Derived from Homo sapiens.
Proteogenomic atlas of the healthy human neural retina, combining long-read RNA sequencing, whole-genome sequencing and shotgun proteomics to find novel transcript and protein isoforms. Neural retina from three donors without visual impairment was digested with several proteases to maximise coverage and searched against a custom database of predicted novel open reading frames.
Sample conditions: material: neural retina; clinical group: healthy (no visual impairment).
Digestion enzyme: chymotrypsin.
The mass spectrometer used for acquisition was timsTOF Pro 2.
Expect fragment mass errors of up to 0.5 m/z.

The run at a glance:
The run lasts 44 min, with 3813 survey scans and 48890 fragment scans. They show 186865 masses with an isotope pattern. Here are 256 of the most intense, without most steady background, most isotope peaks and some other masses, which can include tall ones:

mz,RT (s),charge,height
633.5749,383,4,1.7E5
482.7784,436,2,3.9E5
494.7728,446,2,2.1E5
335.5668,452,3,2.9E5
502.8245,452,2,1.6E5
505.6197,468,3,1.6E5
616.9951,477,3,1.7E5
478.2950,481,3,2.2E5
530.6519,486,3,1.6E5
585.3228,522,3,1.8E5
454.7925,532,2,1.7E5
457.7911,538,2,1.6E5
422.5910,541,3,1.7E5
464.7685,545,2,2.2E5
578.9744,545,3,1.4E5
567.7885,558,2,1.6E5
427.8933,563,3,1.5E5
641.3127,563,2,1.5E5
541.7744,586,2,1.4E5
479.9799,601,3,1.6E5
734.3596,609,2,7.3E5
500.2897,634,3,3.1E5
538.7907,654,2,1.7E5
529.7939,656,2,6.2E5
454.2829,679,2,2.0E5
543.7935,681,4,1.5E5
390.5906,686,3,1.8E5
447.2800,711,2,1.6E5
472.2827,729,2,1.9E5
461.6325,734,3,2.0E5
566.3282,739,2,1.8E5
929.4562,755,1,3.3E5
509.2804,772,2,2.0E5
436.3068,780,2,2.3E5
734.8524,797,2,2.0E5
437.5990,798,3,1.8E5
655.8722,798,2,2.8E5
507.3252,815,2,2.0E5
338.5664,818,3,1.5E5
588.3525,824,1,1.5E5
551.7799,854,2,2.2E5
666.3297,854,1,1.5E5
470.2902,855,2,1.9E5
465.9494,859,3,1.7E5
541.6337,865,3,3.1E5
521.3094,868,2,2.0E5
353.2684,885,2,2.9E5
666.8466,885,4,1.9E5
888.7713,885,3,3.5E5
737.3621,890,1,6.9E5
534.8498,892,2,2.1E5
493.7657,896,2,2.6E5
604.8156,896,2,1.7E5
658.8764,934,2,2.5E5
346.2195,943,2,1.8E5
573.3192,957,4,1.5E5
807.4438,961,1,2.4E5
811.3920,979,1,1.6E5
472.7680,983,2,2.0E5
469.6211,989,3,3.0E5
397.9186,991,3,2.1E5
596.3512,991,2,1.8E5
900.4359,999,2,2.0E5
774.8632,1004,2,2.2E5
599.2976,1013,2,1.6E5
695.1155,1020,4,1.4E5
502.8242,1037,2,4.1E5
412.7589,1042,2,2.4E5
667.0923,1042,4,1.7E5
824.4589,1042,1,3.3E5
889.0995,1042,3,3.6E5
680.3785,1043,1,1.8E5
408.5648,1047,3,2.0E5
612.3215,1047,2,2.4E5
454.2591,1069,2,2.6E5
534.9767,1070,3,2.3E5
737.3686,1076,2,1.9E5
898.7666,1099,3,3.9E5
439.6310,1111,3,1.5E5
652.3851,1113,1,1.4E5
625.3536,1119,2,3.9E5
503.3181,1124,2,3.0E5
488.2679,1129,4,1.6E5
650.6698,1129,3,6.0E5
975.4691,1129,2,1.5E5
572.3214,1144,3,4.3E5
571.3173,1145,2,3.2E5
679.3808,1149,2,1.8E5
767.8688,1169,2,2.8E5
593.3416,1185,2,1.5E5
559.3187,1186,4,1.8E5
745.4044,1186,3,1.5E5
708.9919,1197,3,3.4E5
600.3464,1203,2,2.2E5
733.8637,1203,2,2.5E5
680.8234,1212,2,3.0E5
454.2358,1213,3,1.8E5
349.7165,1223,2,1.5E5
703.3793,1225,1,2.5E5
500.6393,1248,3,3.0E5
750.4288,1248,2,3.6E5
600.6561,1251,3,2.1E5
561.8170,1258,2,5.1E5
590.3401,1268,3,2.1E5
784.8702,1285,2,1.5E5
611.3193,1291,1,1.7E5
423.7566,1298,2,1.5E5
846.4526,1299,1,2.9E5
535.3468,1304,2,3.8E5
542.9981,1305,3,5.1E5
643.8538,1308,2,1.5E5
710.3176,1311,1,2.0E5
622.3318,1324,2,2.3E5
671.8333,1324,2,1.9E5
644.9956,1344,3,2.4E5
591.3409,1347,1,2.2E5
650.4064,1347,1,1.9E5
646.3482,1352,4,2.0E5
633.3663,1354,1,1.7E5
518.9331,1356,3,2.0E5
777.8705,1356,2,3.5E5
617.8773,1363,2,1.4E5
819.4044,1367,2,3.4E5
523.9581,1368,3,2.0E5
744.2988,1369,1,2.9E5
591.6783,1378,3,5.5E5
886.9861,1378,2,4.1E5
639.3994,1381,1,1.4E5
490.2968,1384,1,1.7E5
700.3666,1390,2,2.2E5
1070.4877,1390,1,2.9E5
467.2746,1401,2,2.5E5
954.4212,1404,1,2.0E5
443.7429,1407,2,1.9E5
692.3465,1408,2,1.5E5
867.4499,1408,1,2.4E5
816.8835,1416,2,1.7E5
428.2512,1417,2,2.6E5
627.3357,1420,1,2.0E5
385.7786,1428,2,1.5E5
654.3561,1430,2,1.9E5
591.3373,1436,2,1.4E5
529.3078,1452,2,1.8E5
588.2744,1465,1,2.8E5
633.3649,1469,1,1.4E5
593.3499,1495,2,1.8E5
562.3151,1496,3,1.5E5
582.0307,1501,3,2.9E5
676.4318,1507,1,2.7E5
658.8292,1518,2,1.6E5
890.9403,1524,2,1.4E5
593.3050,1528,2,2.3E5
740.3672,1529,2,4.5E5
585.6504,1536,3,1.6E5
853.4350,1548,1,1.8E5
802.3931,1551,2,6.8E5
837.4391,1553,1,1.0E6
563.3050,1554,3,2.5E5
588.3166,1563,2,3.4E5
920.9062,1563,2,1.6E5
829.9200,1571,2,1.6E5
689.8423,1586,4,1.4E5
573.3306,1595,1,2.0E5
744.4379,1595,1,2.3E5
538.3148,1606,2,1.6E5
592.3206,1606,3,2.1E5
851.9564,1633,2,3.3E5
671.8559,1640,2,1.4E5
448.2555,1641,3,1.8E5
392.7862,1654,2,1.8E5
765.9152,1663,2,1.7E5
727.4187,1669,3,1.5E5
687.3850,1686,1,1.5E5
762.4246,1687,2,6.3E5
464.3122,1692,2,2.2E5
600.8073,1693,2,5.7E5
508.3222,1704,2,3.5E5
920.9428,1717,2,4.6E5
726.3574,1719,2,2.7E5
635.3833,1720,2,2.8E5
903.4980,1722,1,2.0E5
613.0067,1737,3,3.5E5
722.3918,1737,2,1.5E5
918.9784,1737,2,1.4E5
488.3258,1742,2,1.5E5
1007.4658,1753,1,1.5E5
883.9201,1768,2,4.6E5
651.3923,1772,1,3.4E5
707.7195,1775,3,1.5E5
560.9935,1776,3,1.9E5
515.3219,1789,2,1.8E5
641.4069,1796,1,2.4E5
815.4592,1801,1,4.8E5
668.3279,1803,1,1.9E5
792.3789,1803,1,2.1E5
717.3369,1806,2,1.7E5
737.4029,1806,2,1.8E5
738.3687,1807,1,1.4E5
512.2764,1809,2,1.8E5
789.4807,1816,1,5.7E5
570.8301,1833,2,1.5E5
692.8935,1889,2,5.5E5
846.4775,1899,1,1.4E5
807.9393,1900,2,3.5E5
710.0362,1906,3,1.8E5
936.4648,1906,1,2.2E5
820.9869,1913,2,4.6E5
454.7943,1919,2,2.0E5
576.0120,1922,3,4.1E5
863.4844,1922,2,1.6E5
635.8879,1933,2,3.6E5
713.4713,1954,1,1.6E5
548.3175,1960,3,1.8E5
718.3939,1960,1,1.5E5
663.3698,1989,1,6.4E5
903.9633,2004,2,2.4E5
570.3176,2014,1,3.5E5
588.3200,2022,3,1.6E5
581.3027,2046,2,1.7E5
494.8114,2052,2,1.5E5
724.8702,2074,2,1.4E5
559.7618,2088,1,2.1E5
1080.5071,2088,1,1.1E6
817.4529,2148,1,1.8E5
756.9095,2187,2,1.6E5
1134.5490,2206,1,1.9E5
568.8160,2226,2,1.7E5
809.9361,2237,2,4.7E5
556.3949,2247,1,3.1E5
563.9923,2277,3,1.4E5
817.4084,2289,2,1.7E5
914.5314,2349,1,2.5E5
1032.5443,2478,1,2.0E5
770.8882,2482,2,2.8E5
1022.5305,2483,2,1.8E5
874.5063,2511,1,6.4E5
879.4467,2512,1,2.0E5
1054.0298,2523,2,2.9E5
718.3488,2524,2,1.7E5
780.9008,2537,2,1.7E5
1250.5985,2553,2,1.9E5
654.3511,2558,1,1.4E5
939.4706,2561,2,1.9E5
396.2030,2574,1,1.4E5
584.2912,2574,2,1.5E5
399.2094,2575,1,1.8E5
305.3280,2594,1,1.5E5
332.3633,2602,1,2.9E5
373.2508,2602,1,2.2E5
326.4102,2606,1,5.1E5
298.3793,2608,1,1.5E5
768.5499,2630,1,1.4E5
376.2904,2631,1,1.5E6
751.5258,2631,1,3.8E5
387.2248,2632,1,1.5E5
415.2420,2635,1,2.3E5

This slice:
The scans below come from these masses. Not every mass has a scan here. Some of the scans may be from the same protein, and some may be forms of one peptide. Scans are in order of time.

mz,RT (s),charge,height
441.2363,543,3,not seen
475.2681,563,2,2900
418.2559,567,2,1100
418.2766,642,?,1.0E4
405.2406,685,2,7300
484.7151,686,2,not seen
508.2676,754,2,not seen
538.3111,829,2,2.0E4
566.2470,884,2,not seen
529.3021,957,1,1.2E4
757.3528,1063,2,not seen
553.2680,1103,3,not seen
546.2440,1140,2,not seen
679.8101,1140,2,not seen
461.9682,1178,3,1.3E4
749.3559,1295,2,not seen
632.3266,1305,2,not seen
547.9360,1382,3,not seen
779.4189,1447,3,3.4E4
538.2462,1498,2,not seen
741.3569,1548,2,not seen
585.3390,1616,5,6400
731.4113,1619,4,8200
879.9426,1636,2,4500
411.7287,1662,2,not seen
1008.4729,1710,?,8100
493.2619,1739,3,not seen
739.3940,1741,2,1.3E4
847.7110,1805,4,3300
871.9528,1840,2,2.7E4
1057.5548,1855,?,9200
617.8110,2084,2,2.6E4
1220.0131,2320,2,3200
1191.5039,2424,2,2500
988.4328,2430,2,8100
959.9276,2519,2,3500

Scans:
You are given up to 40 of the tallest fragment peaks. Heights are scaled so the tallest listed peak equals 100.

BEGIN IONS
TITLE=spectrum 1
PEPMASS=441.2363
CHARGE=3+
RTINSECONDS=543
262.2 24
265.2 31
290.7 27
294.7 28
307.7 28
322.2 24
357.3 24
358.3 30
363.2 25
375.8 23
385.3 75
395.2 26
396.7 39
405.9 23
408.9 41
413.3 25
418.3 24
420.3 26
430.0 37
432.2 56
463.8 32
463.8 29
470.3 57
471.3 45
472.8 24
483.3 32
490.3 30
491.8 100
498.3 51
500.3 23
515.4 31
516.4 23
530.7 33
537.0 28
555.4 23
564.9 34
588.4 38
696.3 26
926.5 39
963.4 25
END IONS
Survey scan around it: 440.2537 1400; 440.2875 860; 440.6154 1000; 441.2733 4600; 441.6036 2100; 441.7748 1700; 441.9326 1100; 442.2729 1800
Proposed peptide: VREIKDGKM[Oxidation]VM (prob. 50%) / VREIKDGKMVM[Oxidation] (prob. 50%)
Source protein: Fatty acid-binding protein, brain (FABP7, O15540)
Assignments for the first candidate: 357.3 = a3 | 385.3 = b3 | 463.8 = b8 2+ | 498.3 = b4 | 696.3 = y6 | 926.5 = b8

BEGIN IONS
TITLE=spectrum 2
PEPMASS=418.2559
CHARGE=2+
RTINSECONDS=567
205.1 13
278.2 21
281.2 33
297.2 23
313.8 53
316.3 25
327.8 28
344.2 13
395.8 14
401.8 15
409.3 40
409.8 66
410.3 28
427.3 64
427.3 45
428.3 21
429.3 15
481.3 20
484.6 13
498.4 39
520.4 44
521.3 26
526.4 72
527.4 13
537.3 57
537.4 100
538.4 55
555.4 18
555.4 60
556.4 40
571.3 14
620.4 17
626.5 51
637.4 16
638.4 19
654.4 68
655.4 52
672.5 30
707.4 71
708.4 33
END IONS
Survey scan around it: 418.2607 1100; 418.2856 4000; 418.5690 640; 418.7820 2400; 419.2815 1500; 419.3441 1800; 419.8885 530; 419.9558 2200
Proposed peptide: KGIKQVY (prob. 99%)
Source protein: Glutamine synthetase (GLUL, P15104)
Assignments: 278.2 = b5 2+ | 281.2 = y2 | 327.8 = b6 2+ | 427.3 = b4 | 537.4 = y4 | 555.4 = b5 | 637.4 = b6-NH3 | 654.4 = b6 | 707.4 = y6 | 708.4 = y6 iso1

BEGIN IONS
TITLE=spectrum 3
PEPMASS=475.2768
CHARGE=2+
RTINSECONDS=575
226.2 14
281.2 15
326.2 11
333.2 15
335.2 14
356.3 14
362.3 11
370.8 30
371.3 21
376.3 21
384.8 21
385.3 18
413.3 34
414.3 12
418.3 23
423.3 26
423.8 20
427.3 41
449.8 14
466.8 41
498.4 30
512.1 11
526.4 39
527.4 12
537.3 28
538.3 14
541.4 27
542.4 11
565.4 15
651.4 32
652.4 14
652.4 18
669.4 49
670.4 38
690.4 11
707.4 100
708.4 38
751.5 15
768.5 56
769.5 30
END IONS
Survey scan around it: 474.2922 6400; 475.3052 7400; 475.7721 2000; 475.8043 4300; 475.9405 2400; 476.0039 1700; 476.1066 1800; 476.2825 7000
Compared with scan 2, this peptide measures about 114.04 Da heavier. Recurring here: that scan's y2, y4 and y6. Shifted by that mass: scan 2's b4 to 541.4 (b5 here), b5 to 669.4 (b6 here), b6 to 768.5 (b7 here).
Proposed peptide: NKGIKQVY (prob. 99%)
Source protein: Glutamine synthetase (GLUL, P15104)
Assignments: 226.2 = b2-NH3 | 281.2 = y2 | 413.3 = b4 | 414.3 = b4 iso1 | 418.3 = y7 2+ | 537.3 = y4 | 541.4 = b5 | 542.4 = b5 iso1 | 651.4 = b6-H2O | 669.4 = b6 | 690.4 = y6-NH3 | 707.4 = y6 | 708.4 = y6 iso1 | 751.5 = b7-NH3 | 768.5 = b7 | 769.5 = b7 iso1

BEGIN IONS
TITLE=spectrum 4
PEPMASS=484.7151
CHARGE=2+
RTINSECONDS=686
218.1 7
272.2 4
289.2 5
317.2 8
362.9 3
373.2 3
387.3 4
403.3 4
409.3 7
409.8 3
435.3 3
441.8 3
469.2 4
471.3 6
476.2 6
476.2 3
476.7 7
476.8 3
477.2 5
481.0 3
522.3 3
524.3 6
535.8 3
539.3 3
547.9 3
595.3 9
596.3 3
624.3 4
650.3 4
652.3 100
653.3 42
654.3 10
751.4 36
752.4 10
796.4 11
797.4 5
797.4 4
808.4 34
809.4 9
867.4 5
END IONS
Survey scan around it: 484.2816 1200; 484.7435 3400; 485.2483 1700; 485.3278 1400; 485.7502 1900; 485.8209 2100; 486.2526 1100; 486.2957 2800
Proposed peptide: C[Carbamidomethyl]GVGADRAY (prob. 99%)
Source protein: Glutamine synthetase (GLUL, P15104)
Assignments: 218.1 = b2 | 289.2 = a3 | 317.2 = b3 | 409.3 = y3 | 524.3 = y4 | 595.3 = y5 | 596.3 = y5 iso1 | 652.3 = y6 | 653.3 = y6 iso1 | 751.4 = y7 | 752.4 = y7 iso1 | 808.4 = y8 | 809.4 = y8 iso1

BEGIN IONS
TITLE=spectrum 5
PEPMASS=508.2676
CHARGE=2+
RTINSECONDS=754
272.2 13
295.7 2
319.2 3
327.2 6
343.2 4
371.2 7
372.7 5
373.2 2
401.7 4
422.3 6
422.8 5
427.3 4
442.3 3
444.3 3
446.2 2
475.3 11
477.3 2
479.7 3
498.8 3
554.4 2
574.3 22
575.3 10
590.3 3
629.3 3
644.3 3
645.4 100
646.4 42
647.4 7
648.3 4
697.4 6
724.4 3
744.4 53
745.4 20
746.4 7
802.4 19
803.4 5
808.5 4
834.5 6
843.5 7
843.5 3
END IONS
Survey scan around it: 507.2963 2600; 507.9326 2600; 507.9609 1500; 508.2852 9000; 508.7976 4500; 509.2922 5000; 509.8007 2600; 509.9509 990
Proposed peptide: GDVVAVRHY (prob. 99%)
Source protein: Fatty acid-binding protein, brain (FABP7, O15540)
Assignments: 272.2 = b3 | 319.2 = y2 | 343.2 = a4 | 371.2 = b4 | 372.7 = y6 2+ | 422.3 = y7 2+ | 442.3 = b5 | 475.3 = y3 | 574.3 = y4 | 575.3 = y4 iso1 | 645.4 = y5 | 646.4 = y5 iso1 | 697.4 = b7 | 744.4 = y6 | 745.4 = y6 iso1 | 834.5 = b8 | 843.5 = y7

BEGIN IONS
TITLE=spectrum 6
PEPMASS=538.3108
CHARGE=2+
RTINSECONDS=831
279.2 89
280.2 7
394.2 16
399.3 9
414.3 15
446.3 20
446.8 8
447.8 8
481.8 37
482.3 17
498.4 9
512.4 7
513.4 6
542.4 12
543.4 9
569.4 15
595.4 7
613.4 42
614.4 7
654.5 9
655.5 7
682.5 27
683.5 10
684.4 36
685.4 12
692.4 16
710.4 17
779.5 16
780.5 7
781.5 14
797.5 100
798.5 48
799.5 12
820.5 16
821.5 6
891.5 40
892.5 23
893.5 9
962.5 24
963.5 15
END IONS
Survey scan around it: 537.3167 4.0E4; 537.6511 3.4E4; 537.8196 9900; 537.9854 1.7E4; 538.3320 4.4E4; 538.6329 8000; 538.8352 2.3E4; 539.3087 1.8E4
Proposed peptide: LAAKKGLDPY (prob. 99%)
Source protein: Cytochrome c oxidase subunit 5B, mitochondrial (COX5B, P10606)
Assignments: 279.2 = y2 | 394.2 = y3 | 399.3 = b8 2+ | 446.3 = y8 2+ | 447.8 = b9 2+ | 481.8 = y9 2+ | 512.4 = b5 | 569.4 = b6 | 654.5 = a7 | 682.5 = b7 | 683.5 = b7 iso1 | 692.4 = y6 | 779.5 = b8-H2O | 797.5 = b8 | 798.5 = b8 iso1 | 820.5 = y7 | 821.5 = y7 iso1 | 891.5 = y8 | 892.5 = y8 iso1 | 962.5 = y9 | 963.5 = y9 iso1

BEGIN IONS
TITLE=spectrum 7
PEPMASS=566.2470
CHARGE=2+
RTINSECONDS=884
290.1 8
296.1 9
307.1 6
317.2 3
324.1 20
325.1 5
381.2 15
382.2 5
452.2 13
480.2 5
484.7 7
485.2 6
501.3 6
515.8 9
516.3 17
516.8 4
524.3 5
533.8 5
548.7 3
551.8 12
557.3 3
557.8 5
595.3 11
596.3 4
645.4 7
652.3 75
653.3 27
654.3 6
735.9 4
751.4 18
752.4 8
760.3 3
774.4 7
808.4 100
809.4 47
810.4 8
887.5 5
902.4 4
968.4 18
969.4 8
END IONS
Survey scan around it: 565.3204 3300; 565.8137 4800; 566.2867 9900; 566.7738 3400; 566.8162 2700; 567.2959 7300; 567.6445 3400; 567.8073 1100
Relative to scan 4, the neutral mass is about 163.06 Da heavier. Recurring here: scan 4's y4, y5, y6, y7 and y8. Shifted by that mass: scan 4's b2 to 381.2 (b3 here), b3 to 480.2 (b4 here).
Proposed peptide: YC[Carbamidomethyl]GVGADRAY (prob. 99%)
Source protein: Glutamine synthetase (GLUL, P15104)
Assignments: 296.1 = a2 | 307.1 = b2-NH3 | 324.1 = b2 | 381.2 = b3 | 382.2 = b3 iso1 | 452.2 = a4 | 480.2 = b4 | 484.7 = y9 2+ | 524.3 = y4 | 557.3 = prec-H2O 2+ | 595.3 = y5 | 596.3 = y5 iso1 | 652.3 = y6 | 653.3 = y6 iso1 | 751.4 = y7 | 752.4 = y7 iso1 | 808.4 = y8 | 809.4 = y8 iso1 | 968.4 = y9 | 969.4 = y9 iso1

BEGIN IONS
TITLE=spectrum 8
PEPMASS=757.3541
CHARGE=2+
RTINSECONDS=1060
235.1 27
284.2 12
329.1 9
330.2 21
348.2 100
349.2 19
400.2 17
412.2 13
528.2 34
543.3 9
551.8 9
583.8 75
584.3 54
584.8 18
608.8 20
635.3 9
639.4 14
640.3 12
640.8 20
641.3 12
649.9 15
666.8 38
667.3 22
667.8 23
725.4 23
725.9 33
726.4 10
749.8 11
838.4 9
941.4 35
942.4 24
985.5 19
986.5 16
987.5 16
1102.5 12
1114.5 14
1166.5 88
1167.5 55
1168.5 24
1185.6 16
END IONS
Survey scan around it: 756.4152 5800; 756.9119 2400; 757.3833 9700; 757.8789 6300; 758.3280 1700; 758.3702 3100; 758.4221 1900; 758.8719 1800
Proposed peptide: M[Oxidation]SLPQGEKVQAM[Oxidation]Y (prob. 99%)
Source protein: Glutamine synthetase (GLUL, P15104)
Assignments: 235.1 = b2 | 329.1 = y2 | 330.2 = b3-H2O | 348.2 = b3 | 400.2 = y3 | 528.2 = y4 | 583.8 = y10 2+ | 666.8 = b12 2+ | 941.4 = y8 | 942.4 = y8 iso1 | 1114.5 = b10 | 1166.5 = y10 | 1167.5 = y10 iso1 | 1185.6 = b11

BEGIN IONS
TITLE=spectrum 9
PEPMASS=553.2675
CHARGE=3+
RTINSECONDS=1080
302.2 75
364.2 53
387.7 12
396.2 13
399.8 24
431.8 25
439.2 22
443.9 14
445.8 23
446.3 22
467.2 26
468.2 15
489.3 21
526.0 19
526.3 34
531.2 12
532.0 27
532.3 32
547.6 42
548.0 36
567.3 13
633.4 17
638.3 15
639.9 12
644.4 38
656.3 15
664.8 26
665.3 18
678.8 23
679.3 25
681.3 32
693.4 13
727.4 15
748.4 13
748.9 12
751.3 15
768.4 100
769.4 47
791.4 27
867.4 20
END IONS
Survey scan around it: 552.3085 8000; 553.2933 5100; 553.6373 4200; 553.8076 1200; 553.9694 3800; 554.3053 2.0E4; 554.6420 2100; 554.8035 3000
Proposed peptide: KRIMDM[Oxidation]VSNQHPW (prob. 70%) / KRIM[Oxidation]DMVSNQHPW (prob. 30%)
Source protein: Glutamine synthetase (GLUL, P15104)
Assignments for the first candidate: 302.2 = y2 | 396.2 = b6 2+ | 439.2 = y3 | 445.8 = b7 2+ | 489.3 = b8 2+ | 547.6 = prec-H2O 3+ | 567.3 = y4 | 644.4 = b5 | 681.3 = y5 | 727.4 = b12 2+ | 751.3 = y6-NH3 | 768.4 = y6 | 769.4 = y6 iso1 | 791.4 = b6 | 867.4 = y7

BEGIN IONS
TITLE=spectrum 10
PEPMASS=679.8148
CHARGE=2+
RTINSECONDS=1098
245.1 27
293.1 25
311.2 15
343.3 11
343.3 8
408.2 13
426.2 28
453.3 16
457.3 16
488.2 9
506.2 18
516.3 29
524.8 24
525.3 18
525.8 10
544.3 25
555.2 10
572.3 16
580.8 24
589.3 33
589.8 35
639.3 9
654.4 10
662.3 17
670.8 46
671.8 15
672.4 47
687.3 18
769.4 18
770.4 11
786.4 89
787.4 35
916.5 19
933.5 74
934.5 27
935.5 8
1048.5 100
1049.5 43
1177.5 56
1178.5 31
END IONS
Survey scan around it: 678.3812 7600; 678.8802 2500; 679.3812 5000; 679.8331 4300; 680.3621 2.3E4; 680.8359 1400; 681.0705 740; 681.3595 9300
Proposed peptide: KLTNSQNFDEY (prob. 99%)
Source protein: Fatty acid-binding protein, brain (FABP7, O15540)
Assignments: 293.1 = y2-H2O | 311.2 = y2 | 343.3 = b3 | 408.2 = y3-H2O | 426.2 = y3 | 457.3 = b4 | 524.8 = b9 2+ | 544.3 = b5 | 555.2 = y4-H2O | 589.3 = b10 2+ | 654.4 = b6-H2O | 670.8 = prec-H2O 2+ | 672.4 = b6 | 687.3 = y5 | 769.4 = b7-NH3 | 770.4 = b7-NH3 iso1 | 786.4 = b7 | 787.4 = b7 iso1 | 916.5 = b8-NH3 | 933.5 = b8 | 934.5 = b8 iso1 | 1048.5 = b9 | 1049.5 = b9 iso1 | 1177.5 = b10 | 1178.5 = b10 iso1

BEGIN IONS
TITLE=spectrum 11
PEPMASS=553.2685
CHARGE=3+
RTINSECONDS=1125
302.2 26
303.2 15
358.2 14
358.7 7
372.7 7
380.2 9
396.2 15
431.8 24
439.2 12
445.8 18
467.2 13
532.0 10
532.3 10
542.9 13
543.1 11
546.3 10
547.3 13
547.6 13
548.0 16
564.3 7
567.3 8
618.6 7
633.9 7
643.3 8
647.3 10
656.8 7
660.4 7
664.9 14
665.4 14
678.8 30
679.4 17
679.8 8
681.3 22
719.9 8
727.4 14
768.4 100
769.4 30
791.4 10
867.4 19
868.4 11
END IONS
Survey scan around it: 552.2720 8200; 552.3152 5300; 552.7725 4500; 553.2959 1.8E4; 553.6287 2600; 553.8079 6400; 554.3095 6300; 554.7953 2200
Proposed peptide: KRIM[Oxidation]DMVSNQHPW (prob. 90%) / KRIMDM[Oxidation]VSNQHPW (prob. 5%)
Source protein: Glutamine synthetase (GLUL, P15104)
Assignments for the first candidate: 302.2 = y2 | 380.2 = b3-H2O | 396.2 = b6 2+ | 439.2 = y3 | 445.8 = b7 2+ | 546.3 = b9 2+ | 547.6 = prec-H2O 3+ | 567.3 = y4 | 643.3 = b5-NH3 | 660.4 = b5 | 681.3 = y5 | 727.4 = b12 2+ | 768.4 = y6 | 769.4 = y6 iso1 | 791.4 = b6 | 867.4 = y7 | 868.4 = y7 iso1

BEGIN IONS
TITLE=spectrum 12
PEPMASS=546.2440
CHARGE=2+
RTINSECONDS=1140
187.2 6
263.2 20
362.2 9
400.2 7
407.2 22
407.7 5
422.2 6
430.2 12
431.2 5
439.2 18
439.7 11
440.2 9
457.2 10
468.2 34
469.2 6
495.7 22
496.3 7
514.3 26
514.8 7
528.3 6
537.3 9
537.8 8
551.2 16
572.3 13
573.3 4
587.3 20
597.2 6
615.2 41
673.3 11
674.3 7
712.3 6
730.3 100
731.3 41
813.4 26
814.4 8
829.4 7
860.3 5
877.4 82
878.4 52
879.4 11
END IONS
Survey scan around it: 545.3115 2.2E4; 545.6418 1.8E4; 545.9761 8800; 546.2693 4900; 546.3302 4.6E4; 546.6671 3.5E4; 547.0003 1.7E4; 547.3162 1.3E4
Proposed peptide: TLM[Oxidation]GTDGHPF (prob. 99%)
Source protein: Glutamine synthetase (GLUL, P15104)
Assignments: 187.2 = a2 | 263.2 = y2 | 362.2 = b3 | 400.2 = y3 | 430.2 = y8-H2O 2+ | 439.2 = y4-H2O or y8 2+ | 457.2 = y4 | 495.7 = y9 2+ | 537.3 = prec-H2O 2+ | 572.3 = y5 | 573.3 = y5 iso1 | 673.3 = y6 | 712.3 = y7-H2O | 730.3 = y7 | 731.3 = y7 iso1 | 829.4 = b8 | 877.4 = y8 | 878.4 = y8 iso1

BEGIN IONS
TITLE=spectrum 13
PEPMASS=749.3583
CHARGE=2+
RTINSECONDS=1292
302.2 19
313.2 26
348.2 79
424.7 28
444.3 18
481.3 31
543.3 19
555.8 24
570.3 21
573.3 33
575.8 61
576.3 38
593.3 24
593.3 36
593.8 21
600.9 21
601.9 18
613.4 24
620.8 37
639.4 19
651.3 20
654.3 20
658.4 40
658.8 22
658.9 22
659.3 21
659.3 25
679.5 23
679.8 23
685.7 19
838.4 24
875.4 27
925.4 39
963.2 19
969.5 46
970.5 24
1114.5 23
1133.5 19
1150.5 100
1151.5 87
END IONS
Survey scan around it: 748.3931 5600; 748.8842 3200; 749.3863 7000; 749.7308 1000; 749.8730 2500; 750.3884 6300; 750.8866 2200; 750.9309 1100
Relative to scan 8, the neutral mass is about 15.99 Da lighter. Shared peaks include scan 8's b3 and b10. Shifted by that mass, divided by the ion's charge: scan 8's b12 2+ to 658.9, y2 to 313.2, y8 to 925.4, y10 to 1150.5, y10 2+ to 575.8.
Proposed peptide: M[Oxidation]SLPQGEKVQAMY (prob. 99%)
Source protein: Glutamine synthetase (GLUL, P15104)
Assignments: 313.2 = y2 | 348.2 = b3 | 444.3 = b8 2+ | 573.3 = b5 | 575.8 = y10 2+ | 593.3 = y5-H2O or b11 2+ | 613.4 = b6-NH3 | 658.9 = b12 2+ | 925.4 = y8 | 969.5 = b9-NH3 | 970.5 = b9-NH3 iso1 | 1114.5 = b10 | 1133.5 = y10-NH3 | 1150.5 = y10 | 1151.5 = y10 iso1

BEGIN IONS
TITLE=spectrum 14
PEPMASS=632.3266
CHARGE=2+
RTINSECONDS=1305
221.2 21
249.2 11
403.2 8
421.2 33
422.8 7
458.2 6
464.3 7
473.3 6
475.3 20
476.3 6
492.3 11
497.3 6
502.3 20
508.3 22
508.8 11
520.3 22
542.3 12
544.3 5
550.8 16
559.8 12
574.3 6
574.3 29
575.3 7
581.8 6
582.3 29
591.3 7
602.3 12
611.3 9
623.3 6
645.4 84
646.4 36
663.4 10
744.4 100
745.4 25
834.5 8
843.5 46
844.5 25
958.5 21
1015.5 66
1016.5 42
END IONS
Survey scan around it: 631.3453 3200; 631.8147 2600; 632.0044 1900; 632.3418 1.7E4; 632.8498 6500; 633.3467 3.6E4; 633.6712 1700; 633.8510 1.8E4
Relative to scan 5, the neutral mass is about 248.12 Da heavier. The peaks in common include that scan's y3, y4, y5, y6 and y7. Moved by the same mass: scan 5's b3 to 520.3 (b5 here).
Proposed peptide: TFGDVVAVRHY (prob. 99%)
Source protein: Fatty acid-binding protein, brain (FABP7, O15540)
Assignments: 221.2 = a2 | 249.2 = b2 | 403.2 = b4-H2O | 421.2 = b4 | 458.2 = y3-NH3 | 473.3 = b9 2+ | 475.3 = y3 | 476.3 = y3 iso1 | 492.3 = a5 | 502.3 = b5-H2O | 508.3 = y9 2+ | 520.3 = b5 | 574.3 = y4 | 575.3 = y4 iso1 | 581.8 = y10 2+ | 591.3 = a6 | 623.3 = prec-H2O 2+ | 645.4 = y5 | 646.4 = y5 iso1 | 744.4 = y6 | 745.4 = y6 iso1 | 843.5 = y7 | 844.5 = y7 iso1 | 958.5 = y8 | 1015.5 = y9 | 1016.5 = y9 iso1

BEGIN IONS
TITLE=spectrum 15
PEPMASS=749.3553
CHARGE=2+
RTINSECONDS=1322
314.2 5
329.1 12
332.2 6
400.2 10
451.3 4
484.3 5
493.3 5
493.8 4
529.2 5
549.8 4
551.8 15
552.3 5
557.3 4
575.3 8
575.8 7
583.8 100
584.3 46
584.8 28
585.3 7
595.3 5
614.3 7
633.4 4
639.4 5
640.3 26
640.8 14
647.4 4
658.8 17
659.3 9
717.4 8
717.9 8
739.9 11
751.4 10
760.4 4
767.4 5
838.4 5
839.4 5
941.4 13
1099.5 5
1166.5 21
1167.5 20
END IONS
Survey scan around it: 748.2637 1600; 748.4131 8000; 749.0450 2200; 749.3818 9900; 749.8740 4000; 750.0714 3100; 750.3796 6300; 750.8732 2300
Compared with scan 8, the neutral mass is about 16.00 Da lighter. The peaks in common include that scan's y2, y3, y8, y10 and y10 2+. Moved by the same mass, divided by the ion's charge: that scan's b3 to 332.2, b12 2+ to 658.8.
Proposed peptide: MSLPQGEKVQAM[Oxidation]Y (prob. 99%)
Source protein: Glutamine synthetase (GLUL, P15104)
Assignments: 314.2 = b3-H2O | 329.1 = y2 | 332.2 = b3 | 400.2 = y3 | 529.2 = a5 | 549.8 = b10 2+ | 557.3 = b5 | 583.8 = y10 2+ | 614.3 = b6 | 640.3 = y11 2+ | 658.8 = b12 2+ | 941.4 = y8 | 1166.5 = y10

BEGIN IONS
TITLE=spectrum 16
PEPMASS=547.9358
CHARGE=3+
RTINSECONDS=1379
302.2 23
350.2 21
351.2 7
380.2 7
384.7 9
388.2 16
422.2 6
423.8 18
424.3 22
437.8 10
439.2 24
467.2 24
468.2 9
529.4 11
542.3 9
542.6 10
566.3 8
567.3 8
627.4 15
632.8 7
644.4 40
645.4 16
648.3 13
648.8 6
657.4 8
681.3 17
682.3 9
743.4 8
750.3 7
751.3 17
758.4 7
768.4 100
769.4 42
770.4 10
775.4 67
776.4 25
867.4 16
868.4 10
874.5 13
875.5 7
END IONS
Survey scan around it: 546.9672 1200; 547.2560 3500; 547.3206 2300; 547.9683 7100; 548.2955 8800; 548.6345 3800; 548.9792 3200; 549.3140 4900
Compared with scan 11, the neutral mass is about 16.00 Da lighter. Recurring here: scan 11's y2, y3, y4, y5, y6 and y7. Moved by the same mass, divided by the ion's charge: scan 11's b5 to 644.4, b6 to 775.4, b6 2+ to 388.2, b7 2+ to 437.8.
Proposed peptide: KRIMDMVSNQHPW (prob. 99%)
Source protein: Glutamine synthetase (GLUL, P15104)
Assignments: 302.2 = y2 | 384.7 = y6 2+ | 388.2 = b6 2+ | 437.8 = b7 2+ | 439.2 = y3 | 529.4 = b4 | 542.3 = prec-H2O 3+ | 567.3 = y4 | 627.4 = b5-NH3 | 644.4 = b5 | 645.4 = b5 iso1 | 681.3 = y5 | 682.3 = y5 iso1 | 750.3 = y6-H2O | 751.3 = y6-NH3 | 758.4 = b6-NH3 | 768.4 = y6 | 769.4 = y6 iso1 | 775.4 = b6 | 776.4 = b6 iso1 | 867.4 = y7 | 868.4 = y7 iso1 | 874.5 = b7 | 875.5 = b7 iso1

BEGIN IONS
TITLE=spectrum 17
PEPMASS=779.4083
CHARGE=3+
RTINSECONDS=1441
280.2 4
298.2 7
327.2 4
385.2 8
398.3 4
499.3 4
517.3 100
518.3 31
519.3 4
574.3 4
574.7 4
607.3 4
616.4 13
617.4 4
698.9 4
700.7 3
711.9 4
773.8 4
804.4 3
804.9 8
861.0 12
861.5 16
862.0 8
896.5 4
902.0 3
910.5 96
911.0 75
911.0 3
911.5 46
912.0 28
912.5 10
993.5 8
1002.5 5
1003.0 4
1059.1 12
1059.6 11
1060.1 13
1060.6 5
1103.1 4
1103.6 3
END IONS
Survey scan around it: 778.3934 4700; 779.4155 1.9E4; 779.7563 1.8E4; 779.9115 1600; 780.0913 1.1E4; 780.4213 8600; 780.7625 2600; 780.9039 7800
Proposed peptide: NVLAPKGASGTREDPNLVPSISN (prob. 90%)
Source protein: Cytochrome c oxidase subunit 5B, mitochondrial (COX5B, P10606)
Assignments: 327.2 = b3 | 385.2 = b12 3+ | 398.3 = b4 | 517.3 = y5 | 518.3 = y5 iso1 | 616.4 = y6 | 617.4 = y6 iso1 | 698.9 = b14 2+ | 804.4 = b16 2+ | 861.0 = b17 2+ | 910.5 = b18 2+ | 993.5 = b20-H2O 2+ | 1002.5 = b20 2+ | 1059.1 = b21 2+

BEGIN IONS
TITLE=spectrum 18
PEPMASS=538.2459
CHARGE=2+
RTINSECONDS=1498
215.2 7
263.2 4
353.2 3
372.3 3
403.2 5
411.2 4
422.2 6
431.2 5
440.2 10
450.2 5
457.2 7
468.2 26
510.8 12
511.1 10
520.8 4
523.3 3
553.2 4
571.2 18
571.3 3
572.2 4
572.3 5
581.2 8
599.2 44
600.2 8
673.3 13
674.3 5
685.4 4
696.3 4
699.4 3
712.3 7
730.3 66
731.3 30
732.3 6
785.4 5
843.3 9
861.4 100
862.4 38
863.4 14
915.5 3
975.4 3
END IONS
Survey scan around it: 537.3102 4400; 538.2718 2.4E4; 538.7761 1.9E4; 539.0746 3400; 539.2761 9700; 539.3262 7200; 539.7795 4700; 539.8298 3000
Against scan 12, the neutral mass is about 16.00 Da lighter. Shared peaks include that scan's y2, y4, y6 and y7. Shifted by that mass: that scan's y8 to 861.4.
Proposed peptide: TLMGTDGHPF (prob. 99%)
Source protein: Glutamine synthetase (GLUL, P15104)
Assignments: 215.2 = b2 | 263.2 = y2 | 403.2 = b4 | 422.2 = y8-H2O 2+ | 431.2 = y8 2+ | 440.2 = y4-NH3 | 457.2 = y4 | 673.3 = y6 | 674.3 = y6 iso1 | 712.3 = y7-H2O | 730.3 = y7 | 731.3 = y7 iso1 | 785.4 = a8 | 843.3 = y8-H2O | 861.4 = y8 | 862.4 = y8 iso1

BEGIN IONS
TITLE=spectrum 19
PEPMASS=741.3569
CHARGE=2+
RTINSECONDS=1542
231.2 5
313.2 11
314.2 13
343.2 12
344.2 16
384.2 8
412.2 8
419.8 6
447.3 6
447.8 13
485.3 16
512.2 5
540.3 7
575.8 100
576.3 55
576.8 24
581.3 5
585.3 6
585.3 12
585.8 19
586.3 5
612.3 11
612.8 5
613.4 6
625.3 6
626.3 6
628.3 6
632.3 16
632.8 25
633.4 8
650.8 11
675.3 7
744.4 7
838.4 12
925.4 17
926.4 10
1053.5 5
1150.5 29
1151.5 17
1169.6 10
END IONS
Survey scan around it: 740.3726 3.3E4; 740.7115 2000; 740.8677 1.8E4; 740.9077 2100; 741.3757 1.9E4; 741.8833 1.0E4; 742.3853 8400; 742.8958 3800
Compared with scan 15, this peptide measures about 16.00 Da lighter. Moved by the same mass, divided by the ion's charge: that scan's b12 2+ to 650.8, y2 to 313.2, y3 to 384.2, y8 to 925.4, y10 to 1150.5.
Proposed peptide: MSLPQGEKVQAMY (prob. 99%)
Source protein: Glutamine synthetase (GLUL, P15104)
Assignments: 313.2 = y2 | 314.2 = b3-H2O | 384.2 = y3 | 412.2 = b4-NH3 | 512.2 = y4 | 540.3 = b5-NH3 | 575.8 = y10 2+ | 585.3 = b11 2+ | 632.3 = y11 2+ | 650.8 = b12 2+ | 925.4 = y8 | 926.4 = y8 iso1 | 1053.5 = y9 | 1150.5 = y10 | 1169.6 = b11

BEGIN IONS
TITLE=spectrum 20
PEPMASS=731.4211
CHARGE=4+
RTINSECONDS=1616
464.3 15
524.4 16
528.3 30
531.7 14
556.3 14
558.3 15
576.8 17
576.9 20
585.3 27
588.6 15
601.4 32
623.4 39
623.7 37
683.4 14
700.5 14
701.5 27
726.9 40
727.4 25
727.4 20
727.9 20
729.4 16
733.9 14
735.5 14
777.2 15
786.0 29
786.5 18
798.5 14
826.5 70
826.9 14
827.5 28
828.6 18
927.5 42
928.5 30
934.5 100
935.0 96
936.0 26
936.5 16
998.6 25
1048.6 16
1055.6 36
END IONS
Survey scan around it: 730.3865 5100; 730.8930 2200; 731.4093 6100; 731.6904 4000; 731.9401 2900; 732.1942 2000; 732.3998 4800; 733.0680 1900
Proposed peptide: ATRQVGNVTKPTVIISQEGDKVVIRTL (prob. 90%)
Source protein: Fatty acid-binding protein, brain (FABP7, O15540)
Assignments: 464.3 = b9 2+ | 528.3 = b10 2+ or a5 | 556.3 = b5 | 576.9 = b11 2+ | 601.4 = y5 | 623.4 = y17 3+ | 700.5 = y6 | 726.9 = prec-H2O 4+ | 727.4 = b7 | 729.4 = y13 2+ | 786.0 = y14 2+ | 798.5 = a8 | 826.5 = b8 | 828.6 = y7 | 927.5 = b9 | 928.5 = b9 iso1 | 934.5 = y17 2+ | 998.6 = y18 2+ | 1048.6 = b20 2+ | 1055.6 = b10

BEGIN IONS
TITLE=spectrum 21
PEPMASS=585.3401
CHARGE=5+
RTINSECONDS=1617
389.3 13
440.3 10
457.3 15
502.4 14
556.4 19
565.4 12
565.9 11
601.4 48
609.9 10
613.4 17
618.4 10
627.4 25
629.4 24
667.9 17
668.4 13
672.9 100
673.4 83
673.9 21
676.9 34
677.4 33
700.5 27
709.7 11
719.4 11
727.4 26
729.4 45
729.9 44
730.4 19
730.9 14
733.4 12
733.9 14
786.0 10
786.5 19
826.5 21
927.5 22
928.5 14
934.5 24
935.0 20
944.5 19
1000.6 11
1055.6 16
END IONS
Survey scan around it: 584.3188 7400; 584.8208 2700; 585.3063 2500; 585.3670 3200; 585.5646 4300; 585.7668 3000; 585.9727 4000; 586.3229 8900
Same neutral mass as scan 20, at another charge and at about the same time. Recurring here: scan 20's b8, b9, b10, y5, y6, y13 2+, y14 2+ and y17 2+.
Proposed peptide: ATRQVGNVTKPTVIISQEGDKVVIRTL (prob. 99%)
Source protein: Fatty acid-binding protein, brain (FABP7, O15540)
Assignments: 389.3 = y3 | 440.3 = b4-NH3 | 457.3 = b4 | 502.4 = y4 | 556.4 = b5 | 565.4 = y10 2+ | 601.4 = y5 | 613.4 = b6 | 627.4 = b12 2+ | 629.4 = y11 2+ | 667.9 = b13-H2O 2+ | 672.9 = y12 2+ | 676.9 = b13 2+ | 700.5 = y6 | 727.4 = b7 | 729.4 = y13 2+ | 733.4 = b14 2+ | 786.0 = y14 2+ | 826.5 = b8 | 927.5 = b9 | 928.5 = b9 iso1 | 934.5 = y17 2+ | 1000.6 = y9 | 1055.6 = b10

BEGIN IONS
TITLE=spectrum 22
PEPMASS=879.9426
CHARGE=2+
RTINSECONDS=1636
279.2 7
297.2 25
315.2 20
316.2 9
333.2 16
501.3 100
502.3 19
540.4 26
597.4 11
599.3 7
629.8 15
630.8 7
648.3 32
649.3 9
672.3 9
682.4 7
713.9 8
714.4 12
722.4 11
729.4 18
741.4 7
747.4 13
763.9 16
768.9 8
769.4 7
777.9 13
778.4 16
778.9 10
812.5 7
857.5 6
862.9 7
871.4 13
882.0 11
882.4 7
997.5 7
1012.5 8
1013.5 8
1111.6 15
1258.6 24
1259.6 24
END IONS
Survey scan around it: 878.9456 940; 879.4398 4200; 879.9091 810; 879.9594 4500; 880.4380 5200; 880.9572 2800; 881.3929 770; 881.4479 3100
Proposed peptide: AGVKIAGTNAEVM[Oxidation]PAQW (prob. 99%)
Source protein: Glutamine synthetase (GLUL, P15104)
Assignments: 315.2 = y2-H2O | 333.2 = y2 | 501.3 = y4 | 502.3 = y4 iso1 | 540.4 = b6 | 597.4 = b7 | 629.8 = b13 2+ | 648.3 = y5 | 649.3 = y5 iso1 | 713.9 = b15 2+ | 729.4 = y6-H2O | 747.4 = y6 | 777.9 = b16 2+ | 812.5 = b9 | 1012.5 = b11 | 1111.6 = b12 | 1258.6 = b13 | 1259.6 = b13 iso1

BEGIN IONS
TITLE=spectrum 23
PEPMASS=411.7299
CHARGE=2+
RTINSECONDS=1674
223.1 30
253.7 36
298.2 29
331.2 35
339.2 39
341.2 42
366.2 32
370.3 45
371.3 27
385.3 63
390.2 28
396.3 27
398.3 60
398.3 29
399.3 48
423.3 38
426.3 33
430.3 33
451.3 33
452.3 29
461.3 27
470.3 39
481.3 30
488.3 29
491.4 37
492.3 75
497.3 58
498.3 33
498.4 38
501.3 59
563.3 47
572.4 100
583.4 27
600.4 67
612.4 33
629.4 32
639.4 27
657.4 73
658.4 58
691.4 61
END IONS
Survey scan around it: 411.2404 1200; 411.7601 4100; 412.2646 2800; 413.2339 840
Proposed peptide: MKALGVGF (prob. 99%)
Source protein: Fatty acid-binding protein, brain (FABP7, O15540)
Assignments: 223.1 = y2 | 331.2 = b3 | 492.3 = y5 | 501.3 = b5 | 563.3 = y6 | 583.4 = b6-NH3 | 600.4 = b6 | 639.4 = b7-H2O | 657.4 = b7 | 691.4 = y7

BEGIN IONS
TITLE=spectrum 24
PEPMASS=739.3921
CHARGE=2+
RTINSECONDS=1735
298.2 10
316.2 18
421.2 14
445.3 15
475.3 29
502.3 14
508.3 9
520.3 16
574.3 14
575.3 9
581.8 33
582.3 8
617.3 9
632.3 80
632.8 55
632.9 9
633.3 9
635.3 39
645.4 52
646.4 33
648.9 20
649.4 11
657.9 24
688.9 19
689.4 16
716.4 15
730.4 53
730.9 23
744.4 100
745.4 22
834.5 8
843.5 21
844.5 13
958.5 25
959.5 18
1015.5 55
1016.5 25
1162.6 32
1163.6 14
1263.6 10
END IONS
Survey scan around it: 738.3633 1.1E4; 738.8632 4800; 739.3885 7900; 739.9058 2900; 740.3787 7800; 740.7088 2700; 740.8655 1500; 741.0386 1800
Relative to scan 14, this peptide measures about 214.13 Da heavier. Shared peaks include that scan's y4, y5, y6, y7, y8, y9, y9 2+ and y10 2+. Moved by the same mass: scan 14's b4 to 635.3 (b6 here).
Proposed peptide: TLTFGDVVAVRHY (prob. 99%)
Source protein: Fatty acid-binding protein, brain (FABP7, O15540)
Assignments: 298.2 = b3-H2O | 316.2 = b3 | 445.3 = b4-H2O | 475.3 = y3 | 502.3 = b5-H2O | 508.3 = y9 2+ | 520.3 = b5 | 574.3 = y4 | 581.8 = y10 2+ | 617.3 = b6-H2O | 632.3 = y11 2+ | 635.3 = b6 | 645.4 = y5 | 648.9 = b12 2+ | 688.9 = y12 2+ | 716.4 = b7-H2O | 730.4 = prec-H2O 2+ | 744.4 = y6 | 745.4 = y6 iso1 | 843.5 = y7 | 844.5 = y7 iso1 | 958.5 = y8 | 959.5 = y8 iso1 | 1015.5 = y9 | 1016.5 = y9 iso1 | 1162.6 = y10 | 1163.6 = y10 iso1 | 1263.6 = y11

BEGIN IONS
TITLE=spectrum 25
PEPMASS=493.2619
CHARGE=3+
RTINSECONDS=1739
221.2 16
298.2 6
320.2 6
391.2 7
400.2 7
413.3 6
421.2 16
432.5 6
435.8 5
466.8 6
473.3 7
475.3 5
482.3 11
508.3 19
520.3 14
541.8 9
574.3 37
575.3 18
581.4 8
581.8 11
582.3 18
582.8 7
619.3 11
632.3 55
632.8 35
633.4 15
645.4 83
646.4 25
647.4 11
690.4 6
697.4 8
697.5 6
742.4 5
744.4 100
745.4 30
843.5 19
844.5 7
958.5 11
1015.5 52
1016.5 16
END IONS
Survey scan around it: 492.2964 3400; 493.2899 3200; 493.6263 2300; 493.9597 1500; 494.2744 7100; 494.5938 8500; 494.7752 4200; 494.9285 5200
Same neutral mass as scan 24, in a different charge state and at about the same time. Shared peaks include scan 24's y5, y6, y7, y8, y9, y9 2+, y10 2+ and y11 2+.
Proposed peptide: TLTFGDVVAVRHY (prob. 99%)
Source protein: Fatty acid-binding protein, brain (FABP7, O15540)
Assignments: 298.2 = b3-H2O | 320.2 = y8 3+ | 413.3 = y7-H2O 2+ | 475.3 = y3 | 508.3 = y9 2+ | 520.3 = b5 | 574.3 = y4 | 575.3 = y4 iso1 | 581.8 = y10 2+ | 632.3 = y11 2+ | 645.4 = y5 | 646.4 = y5 iso1 | 744.4 = y6 | 745.4 = y6 iso1 | 843.5 = y7 | 844.5 = y7 iso1 | 958.5 = y8 | 1015.5 = y9 | 1016.5 = y9 iso1

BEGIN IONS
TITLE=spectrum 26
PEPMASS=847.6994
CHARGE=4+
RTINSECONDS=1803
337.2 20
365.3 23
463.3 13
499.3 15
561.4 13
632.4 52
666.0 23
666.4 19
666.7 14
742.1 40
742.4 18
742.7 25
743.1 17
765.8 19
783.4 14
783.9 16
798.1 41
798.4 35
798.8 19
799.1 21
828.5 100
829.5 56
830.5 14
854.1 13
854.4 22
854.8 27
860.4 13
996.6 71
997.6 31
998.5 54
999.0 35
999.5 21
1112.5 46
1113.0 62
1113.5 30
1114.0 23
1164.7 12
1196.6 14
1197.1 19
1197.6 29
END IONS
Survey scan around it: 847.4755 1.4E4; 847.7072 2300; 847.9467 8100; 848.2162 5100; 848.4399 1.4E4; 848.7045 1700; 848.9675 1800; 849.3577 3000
Proposed peptide: VPAPPVAPVPAPAPMPPVHPPPPMEDEPTSKKL (prob. 90%)
Source protein: Splicing factor 3A subunit 1 (SF3A1, Q15459)
Assignments: 337.2 = y6 2+ or a4 | 365.3 = b4 | 561.4 = b6 | 632.4 = b7 | 666.0 = y18 3+ | 742.1 = y20 3+ | 765.8 = y21 3+ | 783.4 = y14 2+ | 798.1 = y22 3+ | 828.5 = b9 | 829.5 = b9 iso1 | 854.4 = y24 3+ | 996.6 = b11 | 997.6 = b11 iso1 | 998.5 = y18 2+ | 1113.0 = y20 2+ | 1164.7 = b13 | 1197.1 = y22 2+

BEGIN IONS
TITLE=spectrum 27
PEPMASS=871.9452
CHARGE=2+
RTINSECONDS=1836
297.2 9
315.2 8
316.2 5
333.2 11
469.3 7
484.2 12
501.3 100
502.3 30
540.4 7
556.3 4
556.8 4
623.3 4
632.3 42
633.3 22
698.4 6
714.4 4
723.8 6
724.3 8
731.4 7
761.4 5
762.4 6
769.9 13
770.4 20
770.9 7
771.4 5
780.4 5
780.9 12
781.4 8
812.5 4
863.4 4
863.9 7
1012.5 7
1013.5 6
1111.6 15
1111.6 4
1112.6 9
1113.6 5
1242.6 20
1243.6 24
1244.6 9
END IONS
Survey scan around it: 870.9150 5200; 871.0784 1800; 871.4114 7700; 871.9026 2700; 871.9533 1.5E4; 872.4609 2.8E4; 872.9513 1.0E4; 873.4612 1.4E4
Relative to scan 22, this peptide measures about 15.99 Da lighter. The peaks in common include that scan's b6, b9, b11, b12, y2 and y4. Shifted by that mass, divided by the ion's charge: scan 22's b13 to 1242.6, b16 2+ to 769.9, y5 to 632.3, y6 to 731.4.
Proposed peptide: AGVKIAGTNAEVMPAQW (prob. 99%)
Source protein: Glutamine synthetase (GLUL, P15104)
Assignments: 315.2 = y2-H2O | 333.2 = y2 | 469.3 = b5 | 484.2 = y4-NH3 | 501.3 = y4 | 502.3 = y4 iso1 | 540.4 = b6 | 556.3 = b12 2+ | 632.3 = y5 | 633.3 = y5 iso1 | 698.4 = b8 | 714.4 = y6-NH3 | 731.4 = y6 | 769.9 = b16 2+ | 812.5 = b9 | 1012.5 = b11 | 1111.6 = b12 | 1242.6 = b13

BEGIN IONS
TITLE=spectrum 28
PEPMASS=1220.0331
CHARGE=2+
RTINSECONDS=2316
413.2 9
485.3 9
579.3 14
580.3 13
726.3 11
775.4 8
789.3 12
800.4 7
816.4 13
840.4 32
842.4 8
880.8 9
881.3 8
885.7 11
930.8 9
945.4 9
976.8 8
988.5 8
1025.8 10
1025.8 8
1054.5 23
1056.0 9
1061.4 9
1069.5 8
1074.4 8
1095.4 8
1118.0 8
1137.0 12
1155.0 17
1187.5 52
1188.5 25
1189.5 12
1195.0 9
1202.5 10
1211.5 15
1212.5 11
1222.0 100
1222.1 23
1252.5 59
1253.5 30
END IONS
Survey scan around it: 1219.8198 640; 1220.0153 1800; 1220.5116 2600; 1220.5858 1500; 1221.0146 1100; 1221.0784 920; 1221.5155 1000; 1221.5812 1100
Proposed peptide: DSEPKC[Carbamidomethyl]VEELPEWNFDGSSTL (prob. 99%)
Source protein: Glutamine synthetase (GLUL, P15104)
Assignments: 579.3 = y6 | 726.3 = y7 | 800.4 = b13 2+ | 816.4 = b7 | 840.4 = y8 | 945.4 = b8 | 988.5 = b16 2+ | 1054.5 = y18 2+ | 1074.4 = b9 | 1187.5 = b10 | 1188.5 = b10 iso1 | 1252.5 = y11 | 1253.5 = y11 iso1

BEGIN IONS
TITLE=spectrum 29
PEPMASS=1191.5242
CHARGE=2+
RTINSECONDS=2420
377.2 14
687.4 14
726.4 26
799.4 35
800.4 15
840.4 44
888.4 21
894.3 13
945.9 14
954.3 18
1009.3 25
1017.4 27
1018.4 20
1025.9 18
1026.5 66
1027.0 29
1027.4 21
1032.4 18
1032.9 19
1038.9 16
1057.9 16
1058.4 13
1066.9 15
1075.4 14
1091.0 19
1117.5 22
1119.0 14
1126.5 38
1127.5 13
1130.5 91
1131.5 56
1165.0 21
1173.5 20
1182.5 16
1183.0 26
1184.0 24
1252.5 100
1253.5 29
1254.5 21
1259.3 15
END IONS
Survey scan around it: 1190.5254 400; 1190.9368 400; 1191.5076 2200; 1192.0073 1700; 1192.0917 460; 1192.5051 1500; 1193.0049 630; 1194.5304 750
Relative to scan 28, this peptide measures about 57.02 Da lighter. Shared peaks include that scan's y7, y8 and y11. Moved by the same mass, divided by the ion's charge: that scan's b8 to 888.4, b9 to 1017.4, b10 to 1130.5, y18 2+ to 1025.9.
Proposed peptide: DSEPKCVEELPEWNFDGSSTL (prob. 99%)
Source protein: Glutamine synthetase (GLUL, P15104)
Assignments: 726.4 = y7 | 840.4 = y8 | 888.4 = b8 | 1017.4 = b9 | 1018.4 = b9 iso1 | 1025.9 = y18 2+ | 1026.5 = y9 | 1075.4 = b19 2+ | 1091.0 = y19 2+ | 1126.5 = b20 2+ | 1130.5 = b10 | 1131.5 = b10 iso1 | 1182.5 = prec-H2O 2+ | 1252.5 = y11 | 1253.5 = y11 iso1

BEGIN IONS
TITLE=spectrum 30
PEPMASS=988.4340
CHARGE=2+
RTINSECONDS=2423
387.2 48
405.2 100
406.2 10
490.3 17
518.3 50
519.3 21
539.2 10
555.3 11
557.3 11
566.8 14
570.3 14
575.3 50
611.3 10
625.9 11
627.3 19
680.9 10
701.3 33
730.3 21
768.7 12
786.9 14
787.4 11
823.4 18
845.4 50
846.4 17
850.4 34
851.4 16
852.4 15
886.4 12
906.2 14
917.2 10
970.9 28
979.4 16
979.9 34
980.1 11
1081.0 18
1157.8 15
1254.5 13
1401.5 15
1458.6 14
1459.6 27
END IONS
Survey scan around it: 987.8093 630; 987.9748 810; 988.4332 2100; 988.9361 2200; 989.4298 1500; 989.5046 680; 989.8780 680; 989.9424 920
Proposed peptide: EFQIGPC[Carbamidomethyl]EGISMGDHLW (prob. 99%)
Source protein: Glutamine synthetase (GLUL, P15104)
Assignments: 387.2 = b3-H2O | 405.2 = b3 | 406.2 = b3 iso1 | 490.3 = a4 | 518.3 = b4 | 519.3 = b4 iso1 | 557.3 = b5-H2O | 570.3 = y4 | 575.3 = b5 | 627.3 = y5 | 701.3 = y12 2+ | 845.4 = y7 | 846.4 = y7 iso1 | 850.4 = y15 2+ | 886.4 = b16 2+ | 979.9 = prec-H2O 2+ | 1401.5 = y12 | 1458.6 = y13

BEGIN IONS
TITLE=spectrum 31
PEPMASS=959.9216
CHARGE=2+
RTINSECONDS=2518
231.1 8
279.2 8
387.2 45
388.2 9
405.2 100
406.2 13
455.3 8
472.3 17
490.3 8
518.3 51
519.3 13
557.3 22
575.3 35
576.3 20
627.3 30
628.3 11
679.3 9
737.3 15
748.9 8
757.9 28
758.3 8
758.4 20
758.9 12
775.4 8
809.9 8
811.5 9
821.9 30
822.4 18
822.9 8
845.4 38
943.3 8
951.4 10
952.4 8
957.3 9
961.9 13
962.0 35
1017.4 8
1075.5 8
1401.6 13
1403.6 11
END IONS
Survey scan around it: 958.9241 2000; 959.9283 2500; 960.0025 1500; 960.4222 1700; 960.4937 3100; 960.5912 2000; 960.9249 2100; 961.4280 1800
Against scan 30, this peptide measures about 57.02 Da lighter. Shared peaks include that scan's b3, b4, b5, y5 and y7. Shifted by that mass, divided by the ion's charge: scan 30's y13 to 1401.6, y15 2+ to 821.9.
Proposed peptide: EFQIGPCEGISMGDHLW (prob. 99%)
Source protein: Glutamine synthetase (GLUL, P15104)
Assignments: 387.2 = b3-H2O | 405.2 = b3 | 406.2 = b3 iso1 | 455.3 = y3 | 490.3 = a4 | 518.3 = b4 | 519.3 = b4 iso1 | 557.3 = b5-H2O | 575.3 = b5 | 627.3 = y5 | 628.3 = y5 iso1 | 748.9 = y14-H2O 2+ | 757.9 = y14 2+ | 758.3 = y6 or b7-NH3 | 775.4 = b7 | 821.9 = y15 2+ | 845.4 = y7 | 943.3 = b9-H2O | 1401.6 = y13

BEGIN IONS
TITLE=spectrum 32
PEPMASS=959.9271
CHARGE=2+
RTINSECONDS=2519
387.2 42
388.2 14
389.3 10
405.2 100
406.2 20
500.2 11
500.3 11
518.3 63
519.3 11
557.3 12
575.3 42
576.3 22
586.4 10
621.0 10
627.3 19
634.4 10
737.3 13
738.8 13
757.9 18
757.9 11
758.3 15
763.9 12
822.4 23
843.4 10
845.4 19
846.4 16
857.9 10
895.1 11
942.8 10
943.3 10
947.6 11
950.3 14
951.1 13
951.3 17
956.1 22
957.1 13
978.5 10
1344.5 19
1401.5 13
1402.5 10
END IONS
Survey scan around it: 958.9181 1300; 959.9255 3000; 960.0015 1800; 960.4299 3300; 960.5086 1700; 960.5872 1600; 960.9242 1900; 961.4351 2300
The same precursor as scan 31 and at about the same time. Recurring here: that scan's b3, b4, b5, y5, y7, y13 and y14 2+.
Proposed peptide: EFQIGPCEGISMGDHLW (prob. 99%)
Source protein: Glutamine synthetase (GLUL, P15104)
Assignments: 387.2 = b3-H2O | 405.2 = b3 | 406.2 = b3 iso1 | 500.3 = b4-H2O | 518.3 = b4 | 519.3 = b4 iso1 | 557.3 = b5-H2O | 575.3 = b5 | 627.3 = y5 | 757.9 = y14 2+ | 758.3 = y6 or b7-NH3 | 845.4 = y7 | 857.9 = b16 2+ | 943.3 = b9-H2O | 1344.5 = y12 | 1401.5 = y13 | 1402.5 = y13 iso1

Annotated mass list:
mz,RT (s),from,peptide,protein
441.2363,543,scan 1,VREIKDGKM[Oxidation]VM (site uncertain),FABP7
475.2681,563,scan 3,NKGIKQVY,GLUL
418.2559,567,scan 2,KGIKQVY,GLUL
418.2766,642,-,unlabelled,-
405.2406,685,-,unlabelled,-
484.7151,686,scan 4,C[Carbamidomethyl]GVGADRAY,GLUL
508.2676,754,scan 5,GDVVAVRHY,FABP7
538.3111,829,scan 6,LAAKKGLDPY,COX5B
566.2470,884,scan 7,YC[Carbamidomethyl]GVGADRAY,GLUL
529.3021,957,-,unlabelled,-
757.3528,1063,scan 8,M[Oxidation]SLPQGEKVQAM[Oxidation]Y,GLUL
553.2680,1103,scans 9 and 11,KRIM[Oxidation]DMVSNQHPW (site uncertain),GLUL
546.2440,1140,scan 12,TLM[Oxidation]GTDGHPF,GLUL
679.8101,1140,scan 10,KLTNSQNFDEY,FABP7
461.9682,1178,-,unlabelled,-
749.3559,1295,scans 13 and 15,M[Oxidation]SLPQGEKVQAMY,GLUL
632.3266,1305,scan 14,TFGDVVAVRHY,FABP7
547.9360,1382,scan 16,KRIMDMVSNQHPW,GLUL
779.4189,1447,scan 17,NVLAPKGASGTREDPNLVPSISN,COX5B
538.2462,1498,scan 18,TLMGTDGHPF,GLUL
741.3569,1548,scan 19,MSLPQGEKVQAMY,GLUL
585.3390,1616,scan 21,ATRQVGNVTKPTVIISQEGDKVVIRTL,FABP7
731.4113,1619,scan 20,ATRQVGNVTKPTVIISQEGDKVVIRTL,FABP7
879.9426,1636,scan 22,AGVKIAGTNAEVM[Oxidation]PAQW,GLUL
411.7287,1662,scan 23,MKALGVGF,FABP7
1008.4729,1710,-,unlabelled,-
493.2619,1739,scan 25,TLTFGDVVAVRHY,FABP7
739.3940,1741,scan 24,TLTFGDVVAVRHY,FABP7
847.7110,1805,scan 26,VPAPPVAPVPAPAPMPPVHPPPPMEDEPTSKKL,SF3A1
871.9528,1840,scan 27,AGVKIAGTNAEVMPAQW,GLUL
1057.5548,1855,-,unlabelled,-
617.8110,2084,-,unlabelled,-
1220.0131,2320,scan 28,DSEPKC[Carbamidomethyl]VEELPEWNFDGSSTL,GLUL
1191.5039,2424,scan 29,DSEPKCVEELPEWNFDGSSTL,GLUL
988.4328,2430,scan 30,EFQIGPC[Carbamidomethyl]EGISMGDHLW,GLUL
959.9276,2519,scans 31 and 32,EFQIGPCEGISMGDHLW,GLUL

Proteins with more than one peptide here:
- Scans 1, 5, 10, 14, 20, 21, 23, 24 and 25: 7 peptides of Fatty acid-binding protein, brain (FABP7, O15540). These scans cover residues 10-55 and 106-129 of its 132 residues.
- Scans 2, 3, 4, 7, 8, 9, 11, 12, 13, 15, 16, 18, 19, 22, 27, 28, 29, 30, 31 and 32: 10 peptides of Glutamine synthetase (GLUL, P15104). These scans cover residues 10-30, 48-68, 118-130, 138-147, 162-171 and 186-219 of its 373 residues.
- Scans 6 and 17: 2 peptides of Cytochrome c oxidase subunit 5B, mitochondrial (COX5B, P10606). These scans cover residues 53-85 of its 129 residues.